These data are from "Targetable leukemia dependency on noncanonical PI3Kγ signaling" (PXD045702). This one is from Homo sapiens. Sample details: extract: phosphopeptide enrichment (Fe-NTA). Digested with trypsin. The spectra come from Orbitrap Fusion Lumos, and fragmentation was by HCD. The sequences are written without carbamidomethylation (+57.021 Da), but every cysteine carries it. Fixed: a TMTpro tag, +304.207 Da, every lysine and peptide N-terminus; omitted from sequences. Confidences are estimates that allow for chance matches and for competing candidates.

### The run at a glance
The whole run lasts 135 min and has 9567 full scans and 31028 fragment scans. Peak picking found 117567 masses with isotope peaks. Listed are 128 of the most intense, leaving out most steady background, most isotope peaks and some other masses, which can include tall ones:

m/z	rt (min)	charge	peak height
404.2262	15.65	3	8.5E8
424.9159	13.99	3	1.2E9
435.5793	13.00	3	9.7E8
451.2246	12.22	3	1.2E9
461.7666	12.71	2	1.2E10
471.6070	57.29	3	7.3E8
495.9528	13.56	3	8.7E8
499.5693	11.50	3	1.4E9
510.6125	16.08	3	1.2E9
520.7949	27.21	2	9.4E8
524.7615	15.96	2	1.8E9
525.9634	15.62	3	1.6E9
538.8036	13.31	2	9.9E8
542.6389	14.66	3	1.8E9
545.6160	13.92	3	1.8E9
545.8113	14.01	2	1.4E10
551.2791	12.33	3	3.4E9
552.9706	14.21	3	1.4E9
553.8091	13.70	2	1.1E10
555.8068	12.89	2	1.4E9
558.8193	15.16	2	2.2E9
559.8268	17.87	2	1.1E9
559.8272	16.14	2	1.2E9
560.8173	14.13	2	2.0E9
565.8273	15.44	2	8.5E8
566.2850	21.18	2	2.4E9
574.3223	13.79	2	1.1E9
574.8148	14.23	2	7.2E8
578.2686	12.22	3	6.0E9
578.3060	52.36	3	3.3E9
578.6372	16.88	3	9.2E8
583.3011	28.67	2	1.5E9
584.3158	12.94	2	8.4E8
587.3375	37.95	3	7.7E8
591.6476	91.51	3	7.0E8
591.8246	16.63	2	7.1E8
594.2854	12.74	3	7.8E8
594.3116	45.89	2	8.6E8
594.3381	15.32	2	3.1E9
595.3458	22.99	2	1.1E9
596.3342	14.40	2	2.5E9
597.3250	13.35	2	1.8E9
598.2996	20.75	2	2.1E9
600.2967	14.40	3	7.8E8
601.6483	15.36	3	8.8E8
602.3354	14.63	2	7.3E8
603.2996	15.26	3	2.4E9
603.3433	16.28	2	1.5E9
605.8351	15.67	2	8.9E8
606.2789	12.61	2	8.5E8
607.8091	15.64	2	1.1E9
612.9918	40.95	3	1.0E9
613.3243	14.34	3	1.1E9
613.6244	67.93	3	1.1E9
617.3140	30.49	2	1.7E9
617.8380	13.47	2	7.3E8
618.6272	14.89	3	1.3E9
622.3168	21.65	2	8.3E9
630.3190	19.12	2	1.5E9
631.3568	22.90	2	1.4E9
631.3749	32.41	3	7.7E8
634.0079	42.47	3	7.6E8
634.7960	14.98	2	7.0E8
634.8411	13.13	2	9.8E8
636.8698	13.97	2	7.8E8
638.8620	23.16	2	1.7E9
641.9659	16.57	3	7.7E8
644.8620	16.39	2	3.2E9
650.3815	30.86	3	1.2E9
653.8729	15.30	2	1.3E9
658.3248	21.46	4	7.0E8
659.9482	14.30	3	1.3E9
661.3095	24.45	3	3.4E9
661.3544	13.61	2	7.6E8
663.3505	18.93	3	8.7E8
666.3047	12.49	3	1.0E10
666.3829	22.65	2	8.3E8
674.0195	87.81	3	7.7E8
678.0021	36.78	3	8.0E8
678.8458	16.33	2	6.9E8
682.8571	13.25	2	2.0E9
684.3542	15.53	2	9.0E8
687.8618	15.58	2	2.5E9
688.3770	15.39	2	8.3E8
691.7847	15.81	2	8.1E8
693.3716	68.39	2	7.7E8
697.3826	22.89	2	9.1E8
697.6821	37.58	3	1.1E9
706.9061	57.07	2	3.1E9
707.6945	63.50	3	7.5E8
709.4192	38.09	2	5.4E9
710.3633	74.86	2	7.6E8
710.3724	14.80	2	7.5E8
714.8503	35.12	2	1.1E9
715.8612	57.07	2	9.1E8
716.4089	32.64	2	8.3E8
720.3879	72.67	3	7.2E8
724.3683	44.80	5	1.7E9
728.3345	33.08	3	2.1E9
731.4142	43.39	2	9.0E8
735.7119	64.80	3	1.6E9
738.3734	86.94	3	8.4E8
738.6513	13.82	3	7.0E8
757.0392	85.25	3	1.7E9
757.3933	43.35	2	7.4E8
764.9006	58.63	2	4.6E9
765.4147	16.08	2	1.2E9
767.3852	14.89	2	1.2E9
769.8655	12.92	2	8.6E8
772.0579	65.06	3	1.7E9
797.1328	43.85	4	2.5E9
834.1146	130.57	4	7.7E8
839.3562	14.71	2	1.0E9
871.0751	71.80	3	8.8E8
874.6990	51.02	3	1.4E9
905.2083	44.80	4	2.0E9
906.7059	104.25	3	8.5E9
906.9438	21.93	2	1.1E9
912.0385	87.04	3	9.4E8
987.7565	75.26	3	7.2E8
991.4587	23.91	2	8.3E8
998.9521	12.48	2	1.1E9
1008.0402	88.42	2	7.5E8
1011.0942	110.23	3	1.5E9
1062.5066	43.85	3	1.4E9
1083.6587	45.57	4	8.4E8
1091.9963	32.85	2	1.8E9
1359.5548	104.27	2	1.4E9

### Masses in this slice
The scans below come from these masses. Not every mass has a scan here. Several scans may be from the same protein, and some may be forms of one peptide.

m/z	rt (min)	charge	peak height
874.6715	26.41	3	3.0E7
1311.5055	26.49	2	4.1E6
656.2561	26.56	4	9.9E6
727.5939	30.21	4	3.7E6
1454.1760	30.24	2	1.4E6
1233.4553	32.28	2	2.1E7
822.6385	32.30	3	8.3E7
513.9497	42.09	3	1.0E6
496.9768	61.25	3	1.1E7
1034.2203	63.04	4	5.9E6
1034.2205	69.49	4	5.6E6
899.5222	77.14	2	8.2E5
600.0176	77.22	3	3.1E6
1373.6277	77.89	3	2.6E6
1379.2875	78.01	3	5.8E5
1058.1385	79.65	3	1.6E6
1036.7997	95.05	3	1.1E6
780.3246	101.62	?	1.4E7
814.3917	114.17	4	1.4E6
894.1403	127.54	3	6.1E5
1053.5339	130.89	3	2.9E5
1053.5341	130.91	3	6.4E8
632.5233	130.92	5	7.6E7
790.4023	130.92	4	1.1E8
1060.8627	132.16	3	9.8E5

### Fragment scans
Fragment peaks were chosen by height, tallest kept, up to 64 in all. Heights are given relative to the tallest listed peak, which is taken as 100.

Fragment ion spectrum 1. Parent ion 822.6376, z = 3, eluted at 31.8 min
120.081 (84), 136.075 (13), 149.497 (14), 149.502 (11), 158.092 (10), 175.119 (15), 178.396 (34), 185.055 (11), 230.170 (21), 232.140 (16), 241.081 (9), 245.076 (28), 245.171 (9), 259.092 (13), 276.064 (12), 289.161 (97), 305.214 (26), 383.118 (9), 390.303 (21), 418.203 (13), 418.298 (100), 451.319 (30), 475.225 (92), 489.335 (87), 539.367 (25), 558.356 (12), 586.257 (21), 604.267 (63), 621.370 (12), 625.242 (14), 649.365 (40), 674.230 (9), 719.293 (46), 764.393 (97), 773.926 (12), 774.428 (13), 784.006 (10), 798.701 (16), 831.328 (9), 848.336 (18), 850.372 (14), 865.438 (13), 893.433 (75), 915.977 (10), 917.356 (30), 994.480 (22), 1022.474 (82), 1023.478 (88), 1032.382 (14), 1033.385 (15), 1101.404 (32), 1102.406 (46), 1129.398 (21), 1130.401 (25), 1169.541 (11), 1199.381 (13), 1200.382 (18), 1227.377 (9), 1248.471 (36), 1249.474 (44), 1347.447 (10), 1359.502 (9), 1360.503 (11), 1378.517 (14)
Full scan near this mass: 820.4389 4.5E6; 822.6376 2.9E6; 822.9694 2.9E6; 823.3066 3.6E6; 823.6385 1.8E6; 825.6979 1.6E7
Interpretation: IACDEEFS[Phospho]DS[Phospho]EDEGEGGR [almost certain]
Protein: Histone deacetylase 2 (HDAC2, Q92769)
Peak identities:
120.08 → immonium F
158.09 → y1-NH3
175.12 → y1
232.14 → y2
241.08 → internal-EE-H2O
245.08 → internal-DE
259.09 → internal-EE
276.06 → internal-CD
289.16 → y3
305.21 → intact tag
390.30 → a1
418.20 → y4
418.30 → b1
475.23 → y5
489.34 → b2
586.26 → y6-H2O
604.27 → y6
621.37 → a3
649.37 → b3
719.29 → y7
764.39 → b4
848.34 → y8
865.44 → a5
893.43 → b5
917.36 → y9-H3PO4
994.48 → a6
1022.47 → b6
1023.48 → b6 isotope
1032.38 → y10-H3PO4
1033.39 → y10-H3PO4 isotope
1169.54 → b7
1199.38 → y11-H3PO4
1200.38 → y11-H3PO4 isotope

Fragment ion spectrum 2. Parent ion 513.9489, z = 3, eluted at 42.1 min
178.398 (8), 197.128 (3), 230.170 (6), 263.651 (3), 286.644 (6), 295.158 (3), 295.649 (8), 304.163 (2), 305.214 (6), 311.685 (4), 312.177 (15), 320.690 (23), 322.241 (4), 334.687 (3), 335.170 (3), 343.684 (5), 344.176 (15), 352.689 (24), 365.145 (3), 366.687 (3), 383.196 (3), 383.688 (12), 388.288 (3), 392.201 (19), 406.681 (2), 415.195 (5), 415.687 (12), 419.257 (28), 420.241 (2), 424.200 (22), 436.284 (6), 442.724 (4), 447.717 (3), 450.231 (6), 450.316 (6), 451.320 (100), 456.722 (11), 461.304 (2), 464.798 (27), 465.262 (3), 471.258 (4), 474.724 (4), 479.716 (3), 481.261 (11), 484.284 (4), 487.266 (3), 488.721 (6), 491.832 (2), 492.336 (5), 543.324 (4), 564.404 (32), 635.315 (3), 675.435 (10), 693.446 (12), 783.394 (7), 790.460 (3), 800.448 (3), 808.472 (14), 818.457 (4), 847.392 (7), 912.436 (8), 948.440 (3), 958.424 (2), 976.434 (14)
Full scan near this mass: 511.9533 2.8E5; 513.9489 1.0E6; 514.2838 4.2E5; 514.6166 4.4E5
Interpretation: S[Phospho]FLDELK [highly likely]
Protein: Condensin-2 complex subunit G2 (NCAPG2, Q86XI2)
Peak identities:
305.21 → intact tag
451.32 → y1
564.40 → y2
675.44 → y3-H2O
693.45 → y3
790.46 → y4-H2O
808.47 → y4
847.39 → b4
948.44 → a5
958.42 → b5-H2O
976.43 → b5

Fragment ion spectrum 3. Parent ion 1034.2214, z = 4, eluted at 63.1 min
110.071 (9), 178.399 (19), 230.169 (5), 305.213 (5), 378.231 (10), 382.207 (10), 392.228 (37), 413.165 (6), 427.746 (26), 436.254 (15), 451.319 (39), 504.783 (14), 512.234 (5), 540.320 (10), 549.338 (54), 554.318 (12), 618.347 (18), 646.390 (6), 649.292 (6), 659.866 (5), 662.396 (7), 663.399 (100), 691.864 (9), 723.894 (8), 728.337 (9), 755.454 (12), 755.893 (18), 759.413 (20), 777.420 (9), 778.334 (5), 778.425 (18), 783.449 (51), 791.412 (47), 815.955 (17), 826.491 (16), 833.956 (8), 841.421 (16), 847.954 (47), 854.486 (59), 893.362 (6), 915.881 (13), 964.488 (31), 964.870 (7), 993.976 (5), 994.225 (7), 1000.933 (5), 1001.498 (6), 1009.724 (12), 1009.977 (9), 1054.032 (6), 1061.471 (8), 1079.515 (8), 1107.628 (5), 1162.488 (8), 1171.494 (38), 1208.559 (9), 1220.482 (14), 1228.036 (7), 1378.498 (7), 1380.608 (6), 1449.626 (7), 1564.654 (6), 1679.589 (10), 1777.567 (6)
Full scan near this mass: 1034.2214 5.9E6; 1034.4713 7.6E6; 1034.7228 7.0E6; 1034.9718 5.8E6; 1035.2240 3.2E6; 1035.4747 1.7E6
Interpretation: MLPHAPGVQM[Oxidation]QAIPEDAVHEDS[Phospho]GDEDGEDPDK [almost certain]
Protein: Histone deacetylase 2 (HDAC2, Q92769)
Peak identities:
110.07 → immonium H
305.21 → intact tag
382.21 → internal-PGVQ
392.23 → b4 2+
413.17 → internal-PEDA
427.75 → b5 2+
436.25 → b1
451.32 → y1
504.78 → b7 2+
512.23 → internal-PEDAV
549.34 → b2
554.32 → b8 2+
618.35 → b9 2+
646.39 → b3
649.29 → internal-PEDAVH
663.40 → y3
691.86 → b10 2+
755.45 → a4
755.89 → b11 2+
778.43 → y4
783.45 → b4
791.41 → b12 2+
826.49 → a5
847.95 → b13 2+
854.49 → b5
915.88 → y14-H3PO4 2+
964.49 → y6
964.87 → y14 2+
1000.93 → y16-H3PO4 2+
1009.72 → prec-H3PO4 4+
1009.98 → prec-H3PO4 4+ isotope
1054.03 → b17 2+
1079.52 → y7
1107.63 → b8
1171.49 → y19-H3PO4 2+
1208.56 → y8
1220.48 → y19 2+
1228.04 → y20-H3PO4 2+
1380.61 → y10
1449.63 → y11-H3PO4
1564.65 → y12-H3PO4

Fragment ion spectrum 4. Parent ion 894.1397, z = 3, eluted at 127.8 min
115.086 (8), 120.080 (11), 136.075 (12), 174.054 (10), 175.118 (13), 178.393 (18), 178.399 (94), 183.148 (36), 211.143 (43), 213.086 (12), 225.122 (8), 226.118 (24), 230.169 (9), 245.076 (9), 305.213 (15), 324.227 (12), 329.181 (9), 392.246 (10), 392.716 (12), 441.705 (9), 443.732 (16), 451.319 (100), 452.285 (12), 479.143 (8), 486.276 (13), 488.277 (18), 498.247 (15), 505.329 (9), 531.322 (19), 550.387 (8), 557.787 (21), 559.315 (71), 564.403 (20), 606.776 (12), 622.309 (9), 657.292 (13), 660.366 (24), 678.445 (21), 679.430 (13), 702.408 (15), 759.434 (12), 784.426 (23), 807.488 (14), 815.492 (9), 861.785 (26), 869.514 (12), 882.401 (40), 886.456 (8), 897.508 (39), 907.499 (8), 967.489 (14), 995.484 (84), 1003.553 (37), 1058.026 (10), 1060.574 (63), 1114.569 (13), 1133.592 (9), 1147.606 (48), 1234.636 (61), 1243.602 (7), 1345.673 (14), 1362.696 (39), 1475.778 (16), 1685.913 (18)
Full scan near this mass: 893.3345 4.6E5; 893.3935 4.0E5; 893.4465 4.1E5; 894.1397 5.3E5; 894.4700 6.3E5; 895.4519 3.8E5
Interpretation: NS[Phospho]APQLPLLQSSGPFVEGSIVR [almost certain]
Protein: Structural maintenance of chromosomes protein 5 (SMC5, Q8IY18)
Peak identities:
120.08 → immonium F
175.12 → y1
183.15 → internal-LP-CO
211.14 → internal-LP
226.12 → internal-PQ
305.21 → intact tag
324.23 → internal-LPL
329.18 → internal-LQS
452.29 → internal-QLPL
488.28 → b2-H3PO4
531.32 → y5
559.32 → b3-H3PO4
657.29 → b3
660.37 → y6
759.43 → y7
784.43 → b5-H3PO4
882.40 → b5
897.51 → b6-H3PO4
967.49 → a6
995.48 → b6
1003.55 → y9
1060.57 → y10
1147.61 → y11
1234.64 → y12
1345.67 → y13-NH3
1362.70 → y13
1475.78 → y14
1685.91 → y16

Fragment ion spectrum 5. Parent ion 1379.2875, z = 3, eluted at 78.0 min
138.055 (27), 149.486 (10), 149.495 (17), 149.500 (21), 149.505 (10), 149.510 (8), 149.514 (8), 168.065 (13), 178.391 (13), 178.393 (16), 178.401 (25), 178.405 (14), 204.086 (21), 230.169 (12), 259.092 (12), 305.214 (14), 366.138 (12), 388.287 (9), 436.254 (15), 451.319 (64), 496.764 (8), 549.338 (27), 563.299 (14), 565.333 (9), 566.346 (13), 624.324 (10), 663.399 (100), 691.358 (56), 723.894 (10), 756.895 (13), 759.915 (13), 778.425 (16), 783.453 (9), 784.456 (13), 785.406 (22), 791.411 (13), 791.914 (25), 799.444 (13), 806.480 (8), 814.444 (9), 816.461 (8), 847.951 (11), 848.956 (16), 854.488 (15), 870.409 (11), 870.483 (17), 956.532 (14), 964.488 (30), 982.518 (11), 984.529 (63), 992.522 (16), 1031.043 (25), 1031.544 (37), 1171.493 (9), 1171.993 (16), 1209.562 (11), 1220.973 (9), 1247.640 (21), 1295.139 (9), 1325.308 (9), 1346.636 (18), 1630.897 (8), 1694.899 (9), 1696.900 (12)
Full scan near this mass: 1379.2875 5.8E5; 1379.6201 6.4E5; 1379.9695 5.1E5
Interpretation: MLPHAPGVQM[Oxidation]QAIPEDAVHEDS[Phospho]GDEDGEDPDK isolated at M+2 [highly likely]
Protein: Histone deacetylase 2 (HDAC2, Q92769)
Peak identities:
305.21 → intact tag
436.25 → b1
451.32 → y1
549.34 → b2
566.35 → y2
663.40 → y3
778.43 → y4
783.45 → b4
784.46 → b4 isotope
791.41 → b12 2+
791.91 → b12 2+ isotope
847.95 → b13 2+
854.49 → b5
964.49 → y6
1171.49 → y19-H3PO4 2+
1171.99 → y19-H3PO4 2+ isotope
1630.90 → b13-CH4SO
1694.90 → b13

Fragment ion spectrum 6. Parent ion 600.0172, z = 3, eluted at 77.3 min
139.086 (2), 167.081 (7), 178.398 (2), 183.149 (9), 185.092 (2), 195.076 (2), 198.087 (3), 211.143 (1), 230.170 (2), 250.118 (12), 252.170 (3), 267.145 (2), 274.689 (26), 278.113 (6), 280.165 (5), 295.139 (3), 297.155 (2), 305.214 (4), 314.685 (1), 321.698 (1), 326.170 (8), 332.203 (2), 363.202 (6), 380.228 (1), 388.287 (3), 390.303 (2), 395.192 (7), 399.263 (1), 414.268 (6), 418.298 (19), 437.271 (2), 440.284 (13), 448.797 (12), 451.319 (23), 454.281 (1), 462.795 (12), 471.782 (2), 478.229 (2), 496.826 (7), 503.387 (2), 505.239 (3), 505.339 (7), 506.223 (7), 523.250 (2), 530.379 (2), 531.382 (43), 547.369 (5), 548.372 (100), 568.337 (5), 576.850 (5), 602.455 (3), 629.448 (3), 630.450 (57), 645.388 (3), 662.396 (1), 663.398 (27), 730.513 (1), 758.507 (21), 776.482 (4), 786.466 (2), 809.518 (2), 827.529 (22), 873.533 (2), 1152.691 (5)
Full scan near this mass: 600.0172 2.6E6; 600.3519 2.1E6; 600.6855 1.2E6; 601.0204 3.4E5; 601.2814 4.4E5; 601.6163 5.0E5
Interpretation: LIVQS[Phospho]PIDPK [almost certain]
Protein: Thioredoxin-like protein 4B (TXNL4B, Q9NX01)
Peak identities:
183.15 → internal-PI-CO
211.14 → internal-PI
274.69 → y2 2+
305.21 → intact tag
326.17 → internal-PID
332.20 → y3 2+
380.23 → y4-NH3 2+
390.30 → a1
418.30 → b1
437.27 → y5 2+
451.32 → y1
471.78 → y6-H3PO4 2+
503.39 → a2
531.38 → b2
548.37 → y2
602.46 → a3
630.45 → b3
645.39 → y3-H2O
663.40 → y3
730.51 → a4
758.51 → b4
776.48 → y4
827.53 → b5-H3PO4
873.53 → y5
1152.69 → b8-H3PO4

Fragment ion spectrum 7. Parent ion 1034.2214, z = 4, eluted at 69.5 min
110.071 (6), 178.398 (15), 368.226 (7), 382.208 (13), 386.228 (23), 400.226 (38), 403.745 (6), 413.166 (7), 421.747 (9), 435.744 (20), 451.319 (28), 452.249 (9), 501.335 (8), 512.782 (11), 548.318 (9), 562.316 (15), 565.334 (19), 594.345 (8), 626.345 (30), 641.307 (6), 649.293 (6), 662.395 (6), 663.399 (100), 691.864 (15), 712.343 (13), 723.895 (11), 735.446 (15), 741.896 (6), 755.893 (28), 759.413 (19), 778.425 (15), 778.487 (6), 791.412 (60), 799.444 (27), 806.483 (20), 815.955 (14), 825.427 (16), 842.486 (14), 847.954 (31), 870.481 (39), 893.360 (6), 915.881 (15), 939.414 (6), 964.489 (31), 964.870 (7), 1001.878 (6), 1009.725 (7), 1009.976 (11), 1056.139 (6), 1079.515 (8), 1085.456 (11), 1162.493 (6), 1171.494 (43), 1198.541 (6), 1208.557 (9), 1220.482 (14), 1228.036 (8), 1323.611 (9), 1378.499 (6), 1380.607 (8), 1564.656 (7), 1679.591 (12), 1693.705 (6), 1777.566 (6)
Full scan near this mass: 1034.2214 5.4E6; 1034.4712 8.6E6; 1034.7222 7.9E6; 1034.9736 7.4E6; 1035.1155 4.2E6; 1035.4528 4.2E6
Same precursor as scan 3, but 6 min later. A modification may sit on another residue here, which would move the fragments between the two sites. The peaks in common include that scan's y3, y4, y6, y7, y8, y10, y14 2+ and y19 2+.
Interpretation: M[Oxidation]LPHAPGVQMQAIPEDAVHEDS[Phospho]GDEDGEDPDK [almost certain]
Protein: Histone deacetylase 2 (HDAC2, Q92769)
Peak identities:
110.07 → immonium H
382.21 → internal-PGVQ
400.23 → b4 2+
413.17 → internal-PEDA
435.74 → b5 2+
451.32 → y1
452.25 → b1
501.34 → b2-CH4SO
512.78 → b7 2+
562.32 → b8 2+
565.33 → b2
626.35 → b9 2+
641.31 → internal-PGVQMQ
649.29 → internal-PEDAVH
663.40 → y3
691.86 → b10 2+
735.45 → b4-CH4SO
755.89 → b11 2+
778.43 → y4
791.41 → b12 2+
799.44 → b4
806.48 → b5-CH4SO
842.49 → a5
847.95 → b13 2+
870.48 → b5
915.88 → y14-H3PO4 2+
964.49 → y6
964.87 → y14 2+
1009.73 → prec-H3PO4 4+
1009.98 → prec-H3PO4 4+ isotope
1079.52 → y7
1171.49 → y19-H3PO4 2+
1208.56 → y8
1220.48 → y19 2+
1228.04 → y20-H3PO4 2+
1380.61 → y10
1564.66 → y12-H3PO4
1693.71 → y13-H3PO4

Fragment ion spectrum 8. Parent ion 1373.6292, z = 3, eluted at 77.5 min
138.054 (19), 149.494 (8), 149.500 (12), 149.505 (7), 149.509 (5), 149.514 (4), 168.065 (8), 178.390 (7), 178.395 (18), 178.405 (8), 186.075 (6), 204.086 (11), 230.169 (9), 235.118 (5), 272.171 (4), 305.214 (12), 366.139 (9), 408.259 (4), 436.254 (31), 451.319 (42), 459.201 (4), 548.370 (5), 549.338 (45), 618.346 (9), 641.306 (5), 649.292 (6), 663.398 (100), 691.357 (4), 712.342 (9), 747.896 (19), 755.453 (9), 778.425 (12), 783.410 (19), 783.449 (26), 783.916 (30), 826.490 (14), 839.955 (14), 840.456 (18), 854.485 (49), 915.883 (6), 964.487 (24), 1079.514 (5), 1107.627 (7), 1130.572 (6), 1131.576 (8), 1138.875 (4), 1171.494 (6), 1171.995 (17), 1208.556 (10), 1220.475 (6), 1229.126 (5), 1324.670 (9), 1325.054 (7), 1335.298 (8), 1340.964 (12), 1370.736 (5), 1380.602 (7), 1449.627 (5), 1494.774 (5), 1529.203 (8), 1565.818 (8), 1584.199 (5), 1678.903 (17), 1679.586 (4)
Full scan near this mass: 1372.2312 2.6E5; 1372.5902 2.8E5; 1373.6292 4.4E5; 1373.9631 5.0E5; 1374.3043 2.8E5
Interpretation: MLPHAPGVQMQAIPEDAVHEDS[Phospho]GDEDGEDPDK isolated at M+1 [almost certain]
Protein: Histone deacetylase 2 (HDAC2, Q92769)
Peak identities:
235.12 → internal-PH
305.21 → intact tag
408.26 → a1
436.25 → b1
451.32 → y1
459.20 → internal-QMQA
549.34 → b2
618.35 → b9 2+
641.31 → internal-PGVQMQ
649.29 → internal-PEDAVH
663.40 → y3
747.90 → b11 2+
755.45 → a4
778.43 → y4
783.41 → b12 2+
783.45 → b4
783.92 → b12 2+ isotope
826.49 → a5
839.96 → b13 2+
840.46 → b13 2+ isotope
854.49 → b5
915.88 → y14-H3PO4 2+
964.49 → y6
1079.51 → y7
1107.63 → b8
1171.49 → y19-H3PO4 2+
1172.00 → y19-H3PO4 2+ isotope
1208.56 → y8
1220.48 → y19 2+
1380.60 → y10
1449.63 → y11-H3PO4
1494.77 → b11
1565.82 → b12
1678.90 → b13

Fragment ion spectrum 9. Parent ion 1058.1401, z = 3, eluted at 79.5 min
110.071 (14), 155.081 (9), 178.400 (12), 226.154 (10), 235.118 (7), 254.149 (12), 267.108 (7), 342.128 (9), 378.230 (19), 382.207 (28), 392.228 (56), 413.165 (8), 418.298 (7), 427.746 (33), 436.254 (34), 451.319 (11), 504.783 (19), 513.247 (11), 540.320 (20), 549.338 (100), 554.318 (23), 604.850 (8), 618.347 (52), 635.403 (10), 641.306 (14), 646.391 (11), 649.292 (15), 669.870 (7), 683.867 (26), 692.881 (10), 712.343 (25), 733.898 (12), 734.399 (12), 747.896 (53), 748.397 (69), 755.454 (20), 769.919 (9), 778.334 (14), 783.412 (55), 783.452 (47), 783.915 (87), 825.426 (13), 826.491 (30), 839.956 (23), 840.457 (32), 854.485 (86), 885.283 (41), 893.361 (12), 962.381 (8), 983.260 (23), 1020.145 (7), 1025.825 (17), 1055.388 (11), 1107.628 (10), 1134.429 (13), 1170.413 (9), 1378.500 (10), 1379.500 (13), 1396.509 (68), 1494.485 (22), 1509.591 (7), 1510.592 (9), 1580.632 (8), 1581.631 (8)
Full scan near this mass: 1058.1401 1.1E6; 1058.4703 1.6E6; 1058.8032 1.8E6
Against scan 3, the neutral mass is about 961.46 Da lighter. Recurring here: that scan's b4, b4 2+, b5, b5 2+, b7 2+, b8, b8 2+ and b9 2+.
Interpretation: MLPHAPGVQMQAIPEDAVHEDS[Phospho]GDED [almost certain]
Protein: Histone deacetylase 2 (HDAC2, Q92769)
Peak identities:
110.07 → immonium H
155.08 → internal-PG
235.12 → internal-PH
254.15 → internal-PGV
267.11 → internal-HE
342.13 → internal-PED
382.21 → internal-PGVQ
392.23 → b4 2+
413.17 → internal-PEDA
427.75 → b5 2+
436.25 → b1
504.78 → b7 2+
513.25 → internal-PGVQM
549.34 → b2
554.32 → b8 2+
618.35 → b9 2+
641.31 → internal-PGVQMQ
646.39 → b3
649.29 → internal-PEDAVH
683.87 → b10 2+
747.90 → b11 2+
748.40 → b11 2+ isotope
755.45 → a4
783.41 → b12 2+
783.45 → b4
783.92 → b12 2+ isotope
826.49 → a5
839.96 → b13 2+
840.46 → b13 2+ isotope
854.49 → b5
885.28 → y8-H3PO4
983.26 → y8
1055.39 → y10-H3PO4
1107.63 → b8
1170.41 → y11-H3PO4
1396.51 → y13-H3PO4
1494.49 → y13
1509.59 → y14-H3PO4
1510.59 → y14-H3PO4 isotope
1580.63 → y15-H3PO4
1581.63 → y15-H3PO4 isotope

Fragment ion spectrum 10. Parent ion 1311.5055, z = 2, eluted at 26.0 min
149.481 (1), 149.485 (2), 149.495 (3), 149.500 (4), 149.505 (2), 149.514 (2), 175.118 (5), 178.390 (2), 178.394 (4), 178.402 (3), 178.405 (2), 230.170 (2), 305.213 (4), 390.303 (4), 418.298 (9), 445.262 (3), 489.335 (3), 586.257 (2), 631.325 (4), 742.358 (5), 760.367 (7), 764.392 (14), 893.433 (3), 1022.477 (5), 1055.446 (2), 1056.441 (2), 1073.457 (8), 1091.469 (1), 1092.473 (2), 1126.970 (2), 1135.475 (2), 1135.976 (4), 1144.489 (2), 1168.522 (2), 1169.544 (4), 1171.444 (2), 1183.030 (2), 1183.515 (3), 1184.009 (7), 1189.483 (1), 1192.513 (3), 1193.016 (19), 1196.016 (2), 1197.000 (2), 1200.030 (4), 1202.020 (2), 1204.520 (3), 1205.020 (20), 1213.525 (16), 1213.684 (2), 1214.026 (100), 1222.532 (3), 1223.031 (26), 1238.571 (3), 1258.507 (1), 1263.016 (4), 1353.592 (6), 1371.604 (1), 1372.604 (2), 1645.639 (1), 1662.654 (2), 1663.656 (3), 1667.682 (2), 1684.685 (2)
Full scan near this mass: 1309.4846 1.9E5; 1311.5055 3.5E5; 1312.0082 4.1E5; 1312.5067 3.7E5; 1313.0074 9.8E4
Relative to scan 1, the neutral mass is about 156.11 Da heavier. The peaks in common include scan 1's b1, b2, b4, b5, b6, b7 and y1. Moved by the same mass: that scan's y3 to 445.26 (y4 here), y5 to 631.33 (y6 here), y6 to 760.37 (y7 here).
Interpretation: IACDEEFS[Phospho]DS[Phospho]EDEGEGGRR [almost certain]
Protein: Histone deacetylase 2 (HDAC2, Q92769)
Peak identities:
175.12 → y1
305.21 → intact tag
390.30 → a1
418.30 → b1
445.26 → y4
489.34 → b2
631.33 → y6
742.36 → y7-H2O
760.37 → y7
764.39 → b4
893.43 → b5
1022.48 → b6
1073.46 → y10-H3PO4
1169.54 → b7
1171.44 → y10
1238.57 → b8-H3PO4
1353.59 → b9-H3PO4

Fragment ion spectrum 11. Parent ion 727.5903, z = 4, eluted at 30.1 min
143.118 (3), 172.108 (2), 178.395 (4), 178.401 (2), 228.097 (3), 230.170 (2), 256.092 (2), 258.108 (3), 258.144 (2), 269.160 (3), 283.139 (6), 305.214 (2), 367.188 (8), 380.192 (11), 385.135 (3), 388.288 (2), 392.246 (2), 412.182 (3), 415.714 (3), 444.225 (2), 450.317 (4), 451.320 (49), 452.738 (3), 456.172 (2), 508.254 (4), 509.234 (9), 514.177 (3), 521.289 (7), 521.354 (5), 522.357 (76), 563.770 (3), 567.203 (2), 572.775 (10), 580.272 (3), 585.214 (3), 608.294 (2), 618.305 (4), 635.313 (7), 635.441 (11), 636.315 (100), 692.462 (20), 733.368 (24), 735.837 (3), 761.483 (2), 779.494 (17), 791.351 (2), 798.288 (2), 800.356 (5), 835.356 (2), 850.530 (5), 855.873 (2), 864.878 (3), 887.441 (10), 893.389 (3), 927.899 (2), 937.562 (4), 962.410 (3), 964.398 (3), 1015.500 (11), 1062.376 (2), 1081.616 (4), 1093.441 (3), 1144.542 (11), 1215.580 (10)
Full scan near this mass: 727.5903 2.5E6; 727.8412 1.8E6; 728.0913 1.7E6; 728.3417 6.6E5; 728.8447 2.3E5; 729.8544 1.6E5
Interpretation: SEDPPGQEAGS[Phospho]EEEGSSASGLAK [almost certain]
Protein: Clustered mitochondria protein homolog (CLUH, O75153)
Peak identities:
258.11 → internal-QE
258.14 → internal-SGL
283.14 → internal-PGQ
305.21 → intact tag
380.19 → internal-PPGQ
392.25 → b1
412.18 → internal-PGQE
451.32 → y1
509.23 → internal-PPGQE
521.29 → b2
522.36 → y2
580.27 → internal-PPGQEA
618.31 → b3-H2O
635.44 → y3
636.32 → b3
692.46 → y4
733.37 → b4
761.48 → y5-H2O
779.49 → y5
850.53 → y6
887.44 → b6
937.56 → y7
1015.50 → b7
1081.62 → y9
1144.54 → b8
1215.58 → b9

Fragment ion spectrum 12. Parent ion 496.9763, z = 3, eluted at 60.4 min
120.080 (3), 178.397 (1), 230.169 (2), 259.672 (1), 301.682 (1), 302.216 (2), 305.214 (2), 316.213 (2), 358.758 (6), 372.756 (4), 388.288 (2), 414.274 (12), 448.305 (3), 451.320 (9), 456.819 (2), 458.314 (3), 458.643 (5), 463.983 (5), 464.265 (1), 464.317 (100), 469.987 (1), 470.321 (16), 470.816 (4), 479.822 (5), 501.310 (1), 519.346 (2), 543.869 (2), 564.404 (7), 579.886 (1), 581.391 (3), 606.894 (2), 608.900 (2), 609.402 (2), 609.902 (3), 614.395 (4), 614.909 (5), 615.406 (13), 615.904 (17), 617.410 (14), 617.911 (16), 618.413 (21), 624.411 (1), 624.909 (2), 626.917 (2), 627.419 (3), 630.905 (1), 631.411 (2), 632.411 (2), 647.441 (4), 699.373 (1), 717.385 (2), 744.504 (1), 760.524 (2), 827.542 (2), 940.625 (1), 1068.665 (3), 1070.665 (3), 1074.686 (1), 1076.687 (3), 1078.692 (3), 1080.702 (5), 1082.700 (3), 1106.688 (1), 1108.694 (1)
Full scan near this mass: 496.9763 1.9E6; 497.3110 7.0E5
Interpretation: RGILT[Phospho]LK [almost certain]
Protein: Actin, cytoplasmic 2 (ACTG1, P63261) (or a close relative)
Peak identities:
259.67 → b2 2+
305.21 → intact tag
316.21 → b3 2+
372.76 → b4 2+
414.27 → b5-H3PO4 2+
451.32 → y1
464.32 → prec-H3PO4 3+
470.82 → b6-H3PO4 2+
501.31 → b2-NH3
564.40 → y2
614.40 → b3-NH3
647.44 → y3-H3PO4
744.50 → b4
760.52 → y4-H3PO4
827.54 → b5-H3PO4
940.63 → b6-H3PO4

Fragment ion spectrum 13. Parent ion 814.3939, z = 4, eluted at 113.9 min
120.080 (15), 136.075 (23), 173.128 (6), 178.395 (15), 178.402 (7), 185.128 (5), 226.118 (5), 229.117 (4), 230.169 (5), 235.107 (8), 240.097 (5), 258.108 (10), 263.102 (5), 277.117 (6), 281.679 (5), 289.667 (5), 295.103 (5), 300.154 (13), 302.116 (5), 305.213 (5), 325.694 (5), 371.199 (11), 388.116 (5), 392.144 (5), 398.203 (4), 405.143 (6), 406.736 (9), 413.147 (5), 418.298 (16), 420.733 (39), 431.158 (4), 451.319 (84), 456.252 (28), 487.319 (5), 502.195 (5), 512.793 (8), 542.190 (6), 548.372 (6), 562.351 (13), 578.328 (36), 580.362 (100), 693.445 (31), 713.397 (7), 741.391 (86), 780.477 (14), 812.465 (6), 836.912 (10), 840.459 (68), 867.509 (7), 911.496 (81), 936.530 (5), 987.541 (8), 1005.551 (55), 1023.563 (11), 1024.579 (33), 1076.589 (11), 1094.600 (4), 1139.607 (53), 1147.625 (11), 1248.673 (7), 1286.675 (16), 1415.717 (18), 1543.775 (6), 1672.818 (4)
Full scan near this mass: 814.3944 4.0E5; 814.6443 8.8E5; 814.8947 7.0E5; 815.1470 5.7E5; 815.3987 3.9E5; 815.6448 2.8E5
Interpretation: LCYVALDFEQEM[Oxidation]ATAASS[Phospho]SSLEK [more likely than not]; alternatively LCYVALDFEQEM[Oxidation]ATAAS[Phospho]SSSLEK [less likely]
Positional isomers that this scan does not fully resolve.
Protein: Actin, cytoplasmic 2 (ACTG1, P63261) (or a close relative)
Peak identities, assuming the first:
120.08 → immonium F
136.08 → immonium Y
185.13 → internal-AL
229.12 → internal-LD
235.11 → internal-DF-CO
240.10 → internal-EQ-H2O
258.11 → internal-EQ
263.10 → internal-DF
277.12 → internal-FE
281.68 → y2-H2O 2+
300.15 → internal-ALD
305.21 → intact tag
392.14 → internal-DFE
405.14 → internal-QEM[Oxidation]
418.30 → b1
451.32 → y1
562.35 → y2-H2O
578.33 → b2
580.36 → y2
693.45 → y3
713.40 → a3
741.39 → b3
780.48 → y4
812.47 → a4
840.46 → b4
867.51 → y5
911.50 → b5
936.53 → y6-H3PO4
1023.56 → y7-H3PO4
1024.58 → b6
1094.60 → y8-H3PO4
1139.61 → b7
1286.68 → b8
1415.72 → b9
1543.78 → b10
1672.82 → b11

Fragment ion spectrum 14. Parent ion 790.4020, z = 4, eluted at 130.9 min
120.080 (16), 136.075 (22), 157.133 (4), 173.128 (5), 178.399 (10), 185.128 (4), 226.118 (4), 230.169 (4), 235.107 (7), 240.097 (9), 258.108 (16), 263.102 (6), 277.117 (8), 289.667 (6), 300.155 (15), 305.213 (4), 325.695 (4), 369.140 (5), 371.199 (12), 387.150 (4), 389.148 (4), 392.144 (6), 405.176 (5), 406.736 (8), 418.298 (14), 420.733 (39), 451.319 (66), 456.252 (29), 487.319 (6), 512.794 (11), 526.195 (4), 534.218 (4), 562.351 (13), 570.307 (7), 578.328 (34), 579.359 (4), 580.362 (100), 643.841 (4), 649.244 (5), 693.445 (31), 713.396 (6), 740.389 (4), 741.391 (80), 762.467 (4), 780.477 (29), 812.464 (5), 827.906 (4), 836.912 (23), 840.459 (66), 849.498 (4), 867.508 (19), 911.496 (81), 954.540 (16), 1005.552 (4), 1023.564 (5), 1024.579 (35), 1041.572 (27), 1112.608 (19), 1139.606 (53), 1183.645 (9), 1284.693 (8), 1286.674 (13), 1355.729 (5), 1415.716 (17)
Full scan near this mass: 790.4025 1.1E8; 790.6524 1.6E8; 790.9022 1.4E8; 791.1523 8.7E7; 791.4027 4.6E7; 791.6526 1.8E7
Interpretation: LCYVALDFEQEMATAASSSSLEK [almost certain]
Protein: Actin, cytoplasmic 2 (ACTG1, P63261) (or a close relative)
Peak identities:
120.08 → immonium F
136.08 → immonium Y
157.13 → internal-AL-CO
185.13 → internal-AL
235.11 → internal-DF-CO
240.10 → internal-EQ-H2O
258.11 → internal-EQ
263.10 → internal-DF
277.12 → internal-FE
300.16 → internal-ALD
305.21 → intact tag
369.14 → internal-EQE-H2O
387.15 → internal-EQE
389.15 → internal-QEM
392.14 → internal-DFE
405.18 → internal-FEQ
418.30 → b1
451.32 → y1
534.22 → internal-FEQE
562.35 → y2-H2O
578.33 → b2
580.36 → y2
693.45 → y3
713.40 → a3
741.39 → b3
762.47 → y4-H2O
780.48 → y4
812.46 → a4
840.46 → b4
849.50 → y5-H2O
867.51 → y5
911.50 → b5
954.54 → y6
1023.56 → y7-H2O
1024.58 → b6
1041.57 → y7
1112.61 → y8
1139.61 → b7
1183.65 → y9
1284.69 → y10
1286.67 → b8
1355.73 → y11
1415.72 → b9

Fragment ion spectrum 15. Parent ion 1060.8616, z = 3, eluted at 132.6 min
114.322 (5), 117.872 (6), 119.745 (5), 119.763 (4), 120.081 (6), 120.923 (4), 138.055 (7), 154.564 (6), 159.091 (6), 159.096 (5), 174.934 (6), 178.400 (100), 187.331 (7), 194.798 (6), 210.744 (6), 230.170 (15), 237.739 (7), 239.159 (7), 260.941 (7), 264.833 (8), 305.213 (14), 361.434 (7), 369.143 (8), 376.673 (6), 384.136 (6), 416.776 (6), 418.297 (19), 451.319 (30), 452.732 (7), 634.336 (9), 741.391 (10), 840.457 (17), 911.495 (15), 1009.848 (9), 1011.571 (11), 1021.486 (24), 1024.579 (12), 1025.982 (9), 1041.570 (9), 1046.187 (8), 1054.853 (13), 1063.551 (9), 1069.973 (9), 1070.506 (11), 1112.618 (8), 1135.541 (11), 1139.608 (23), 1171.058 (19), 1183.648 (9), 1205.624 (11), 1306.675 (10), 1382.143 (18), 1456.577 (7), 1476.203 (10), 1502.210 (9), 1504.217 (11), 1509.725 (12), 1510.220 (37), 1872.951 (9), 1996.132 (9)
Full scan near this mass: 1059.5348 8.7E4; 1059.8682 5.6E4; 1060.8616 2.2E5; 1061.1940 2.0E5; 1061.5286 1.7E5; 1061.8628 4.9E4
Interpretation: LCYVALDFEQEMATAASSSSLEK plus a sodium ion in place of a proton (+21.982 Da), site not determined [about even]
Protein: Actin, cytoplasmic 2 (ACTG1, P63261) (or a close relative), if the peptide is right
Peak identities:
120.08 → immonium F
305.21 → intact tag
418.30 → b1
451.32 → y1
634.34 → y10-NH3 2+
741.39 → b3
840.46 → b4
911.50 → b5
1021.49 → y16 2+
1024.58 → b6
1041.57 → y7
1054.85 → prec-H2O 3+
1112.62 → y8
1135.54 → y18 2+
1139.61 → b7
1171.06 → y19 2+
1183.65 → y9
1382.14 → y22 2+

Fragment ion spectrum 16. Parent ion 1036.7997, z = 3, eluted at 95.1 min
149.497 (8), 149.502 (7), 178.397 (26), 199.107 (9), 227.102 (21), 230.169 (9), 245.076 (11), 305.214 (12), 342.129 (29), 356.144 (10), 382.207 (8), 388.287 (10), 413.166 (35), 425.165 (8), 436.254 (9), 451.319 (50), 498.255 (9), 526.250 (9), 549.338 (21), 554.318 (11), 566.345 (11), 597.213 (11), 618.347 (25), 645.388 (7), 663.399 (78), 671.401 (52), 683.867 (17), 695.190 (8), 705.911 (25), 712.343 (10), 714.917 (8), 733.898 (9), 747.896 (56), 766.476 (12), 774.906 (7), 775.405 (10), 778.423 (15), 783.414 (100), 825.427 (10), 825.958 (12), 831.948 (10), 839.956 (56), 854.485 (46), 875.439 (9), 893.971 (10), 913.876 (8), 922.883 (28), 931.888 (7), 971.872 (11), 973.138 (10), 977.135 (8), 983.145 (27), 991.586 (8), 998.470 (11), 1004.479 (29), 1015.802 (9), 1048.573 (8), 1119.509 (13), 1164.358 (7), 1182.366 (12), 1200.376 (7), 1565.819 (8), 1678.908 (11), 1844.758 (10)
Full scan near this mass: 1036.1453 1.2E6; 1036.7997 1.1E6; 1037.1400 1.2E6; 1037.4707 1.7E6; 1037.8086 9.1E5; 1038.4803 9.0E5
Interpretation: MLPHAPGVQMQAIPEDAVH[Oxidation]EDSGDED [about even]
Protein: Histone deacetylase 2 (HDAC2, Q92769), if the peptide is right
Peak identities:
245.08 → y2-H2O
305.21 → intact tag
342.13 → internal-PED
382.21 → internal-PGVQ
413.17 → internal-PEDA
436.25 → b1
549.34 → b2
554.32 → b8 2+
618.35 → b9 2+
683.87 → b10 2+
747.90 → b11 2+
774.91 → b12-NH3 2+
775.41 → b12-NH3 2+ isotope
783.41 → b12 2+
839.96 → b13 2+
854.49 → b5
1565.82 → b12
1678.91 → b13

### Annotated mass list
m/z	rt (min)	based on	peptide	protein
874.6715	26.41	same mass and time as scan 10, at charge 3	IACDEEFS[Phospho]DS[Phospho]EDEGEGGRR	HDAC2
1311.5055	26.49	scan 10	IACDEEFS[Phospho]DS[Phospho]EDEGEGGRR	HDAC2
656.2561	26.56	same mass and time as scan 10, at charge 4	IACDEEFS[Phospho]DS[Phospho]EDEGEGGRR	HDAC2
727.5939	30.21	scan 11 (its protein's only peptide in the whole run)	SEDPPGQEAGS[Phospho]EEEGSSASGLAK	CLUH (rests on one peptide)
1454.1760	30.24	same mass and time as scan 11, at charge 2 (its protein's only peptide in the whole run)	SEDPPGQEAGS[Phospho]EEEGSSASGLAK	CLUH (rests on one peptide)
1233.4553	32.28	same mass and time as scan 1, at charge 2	IACDEEFS[Phospho]DS[Phospho]EDEGEGGR	HDAC2
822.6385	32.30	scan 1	IACDEEFS[Phospho]DS[Phospho]EDEGEGGR	HDAC2
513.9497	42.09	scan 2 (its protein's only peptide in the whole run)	S[Phospho]FLDELK	NCAPG2 (rests on one peptide)
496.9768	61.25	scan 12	RGILT[Phospho]LK	ACTG1 (or a close relative)
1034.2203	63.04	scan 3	MLPHAPGVQM[Oxidation]QAIPEDAVHEDS[Phospho]GDEDGEDPDK	HDAC2
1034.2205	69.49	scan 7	M[Oxidation]LPHAPGVQMQAIPEDAVHEDS[Phospho]GDEDGEDPDK	HDAC2
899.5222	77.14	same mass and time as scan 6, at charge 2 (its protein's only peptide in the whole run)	LIVQS[Phospho]PIDPK	TXNL4B (rests on one peptide)
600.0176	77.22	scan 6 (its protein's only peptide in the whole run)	LIVQS[Phospho]PIDPK	TXNL4B (rests on one peptide)
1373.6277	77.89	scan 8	MLPHAPGVQMQAIPEDAVHEDS[Phospho]GDEDGEDPDK isolated at M+1	HDAC2
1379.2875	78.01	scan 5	MLPHAPGVQM[Oxidation]QAIPEDAVHEDS[Phospho]GDEDGEDPDK isolated at M+2	HDAC2
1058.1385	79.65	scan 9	MLPHAPGVQMQAIPEDAVHEDS[Phospho]GDED	HDAC2
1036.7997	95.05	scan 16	MLPHAPGVQMQAIPEDAVH[Oxidation]EDSGDED (only a guess)	HDAC2, if the peptide is right
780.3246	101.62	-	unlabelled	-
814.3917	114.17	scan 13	LCYVALDFEQEM[Oxidation]ATAASS[Phospho]SSLEK (site uncertain)	ACTG1 (or a close relative)
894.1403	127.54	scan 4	NS[Phospho]APQLPLLQSSGPFVEGSIVR	SMC5
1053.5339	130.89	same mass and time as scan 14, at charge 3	LCYVALDFEQEMATAASSSSLEK	ACTG1 (or a close relative)
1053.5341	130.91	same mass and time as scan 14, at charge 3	LCYVALDFEQEMATAASSSSLEK	ACTG1 (or a close relative)
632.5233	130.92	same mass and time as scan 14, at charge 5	LCYVALDFEQEMATAASSSSLEK	ACTG1 (or a close relative)
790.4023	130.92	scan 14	LCYVALDFEQEMATAASSSSLEK	ACTG1 (or a close relative)
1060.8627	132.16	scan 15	LCYVALDFEQEMATAASSSSLEK plus a sodium ion in place of a proton (+21.982 Da), site not determined (only a guess)	ACTG1 (or a close relative), if the peptide is right

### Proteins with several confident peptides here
- Scans 1, 3, 5, 7, 8, 9 and 10: 4 peptides of Histone deacetylase 2 (HDAC2, Q92769). These scans cover residues 373-404 and 415-433 of its 488 residues. Scan 16 may belong here too.
- Scans 12, 13 and 14: 2 peptides of Actin, cytoplasmic 2 (ACTG1, P63261). These scans cover residues 62-68 and 216-238 of its 375 residues. Each could also come from a close relative. Scan 15 may belong here too.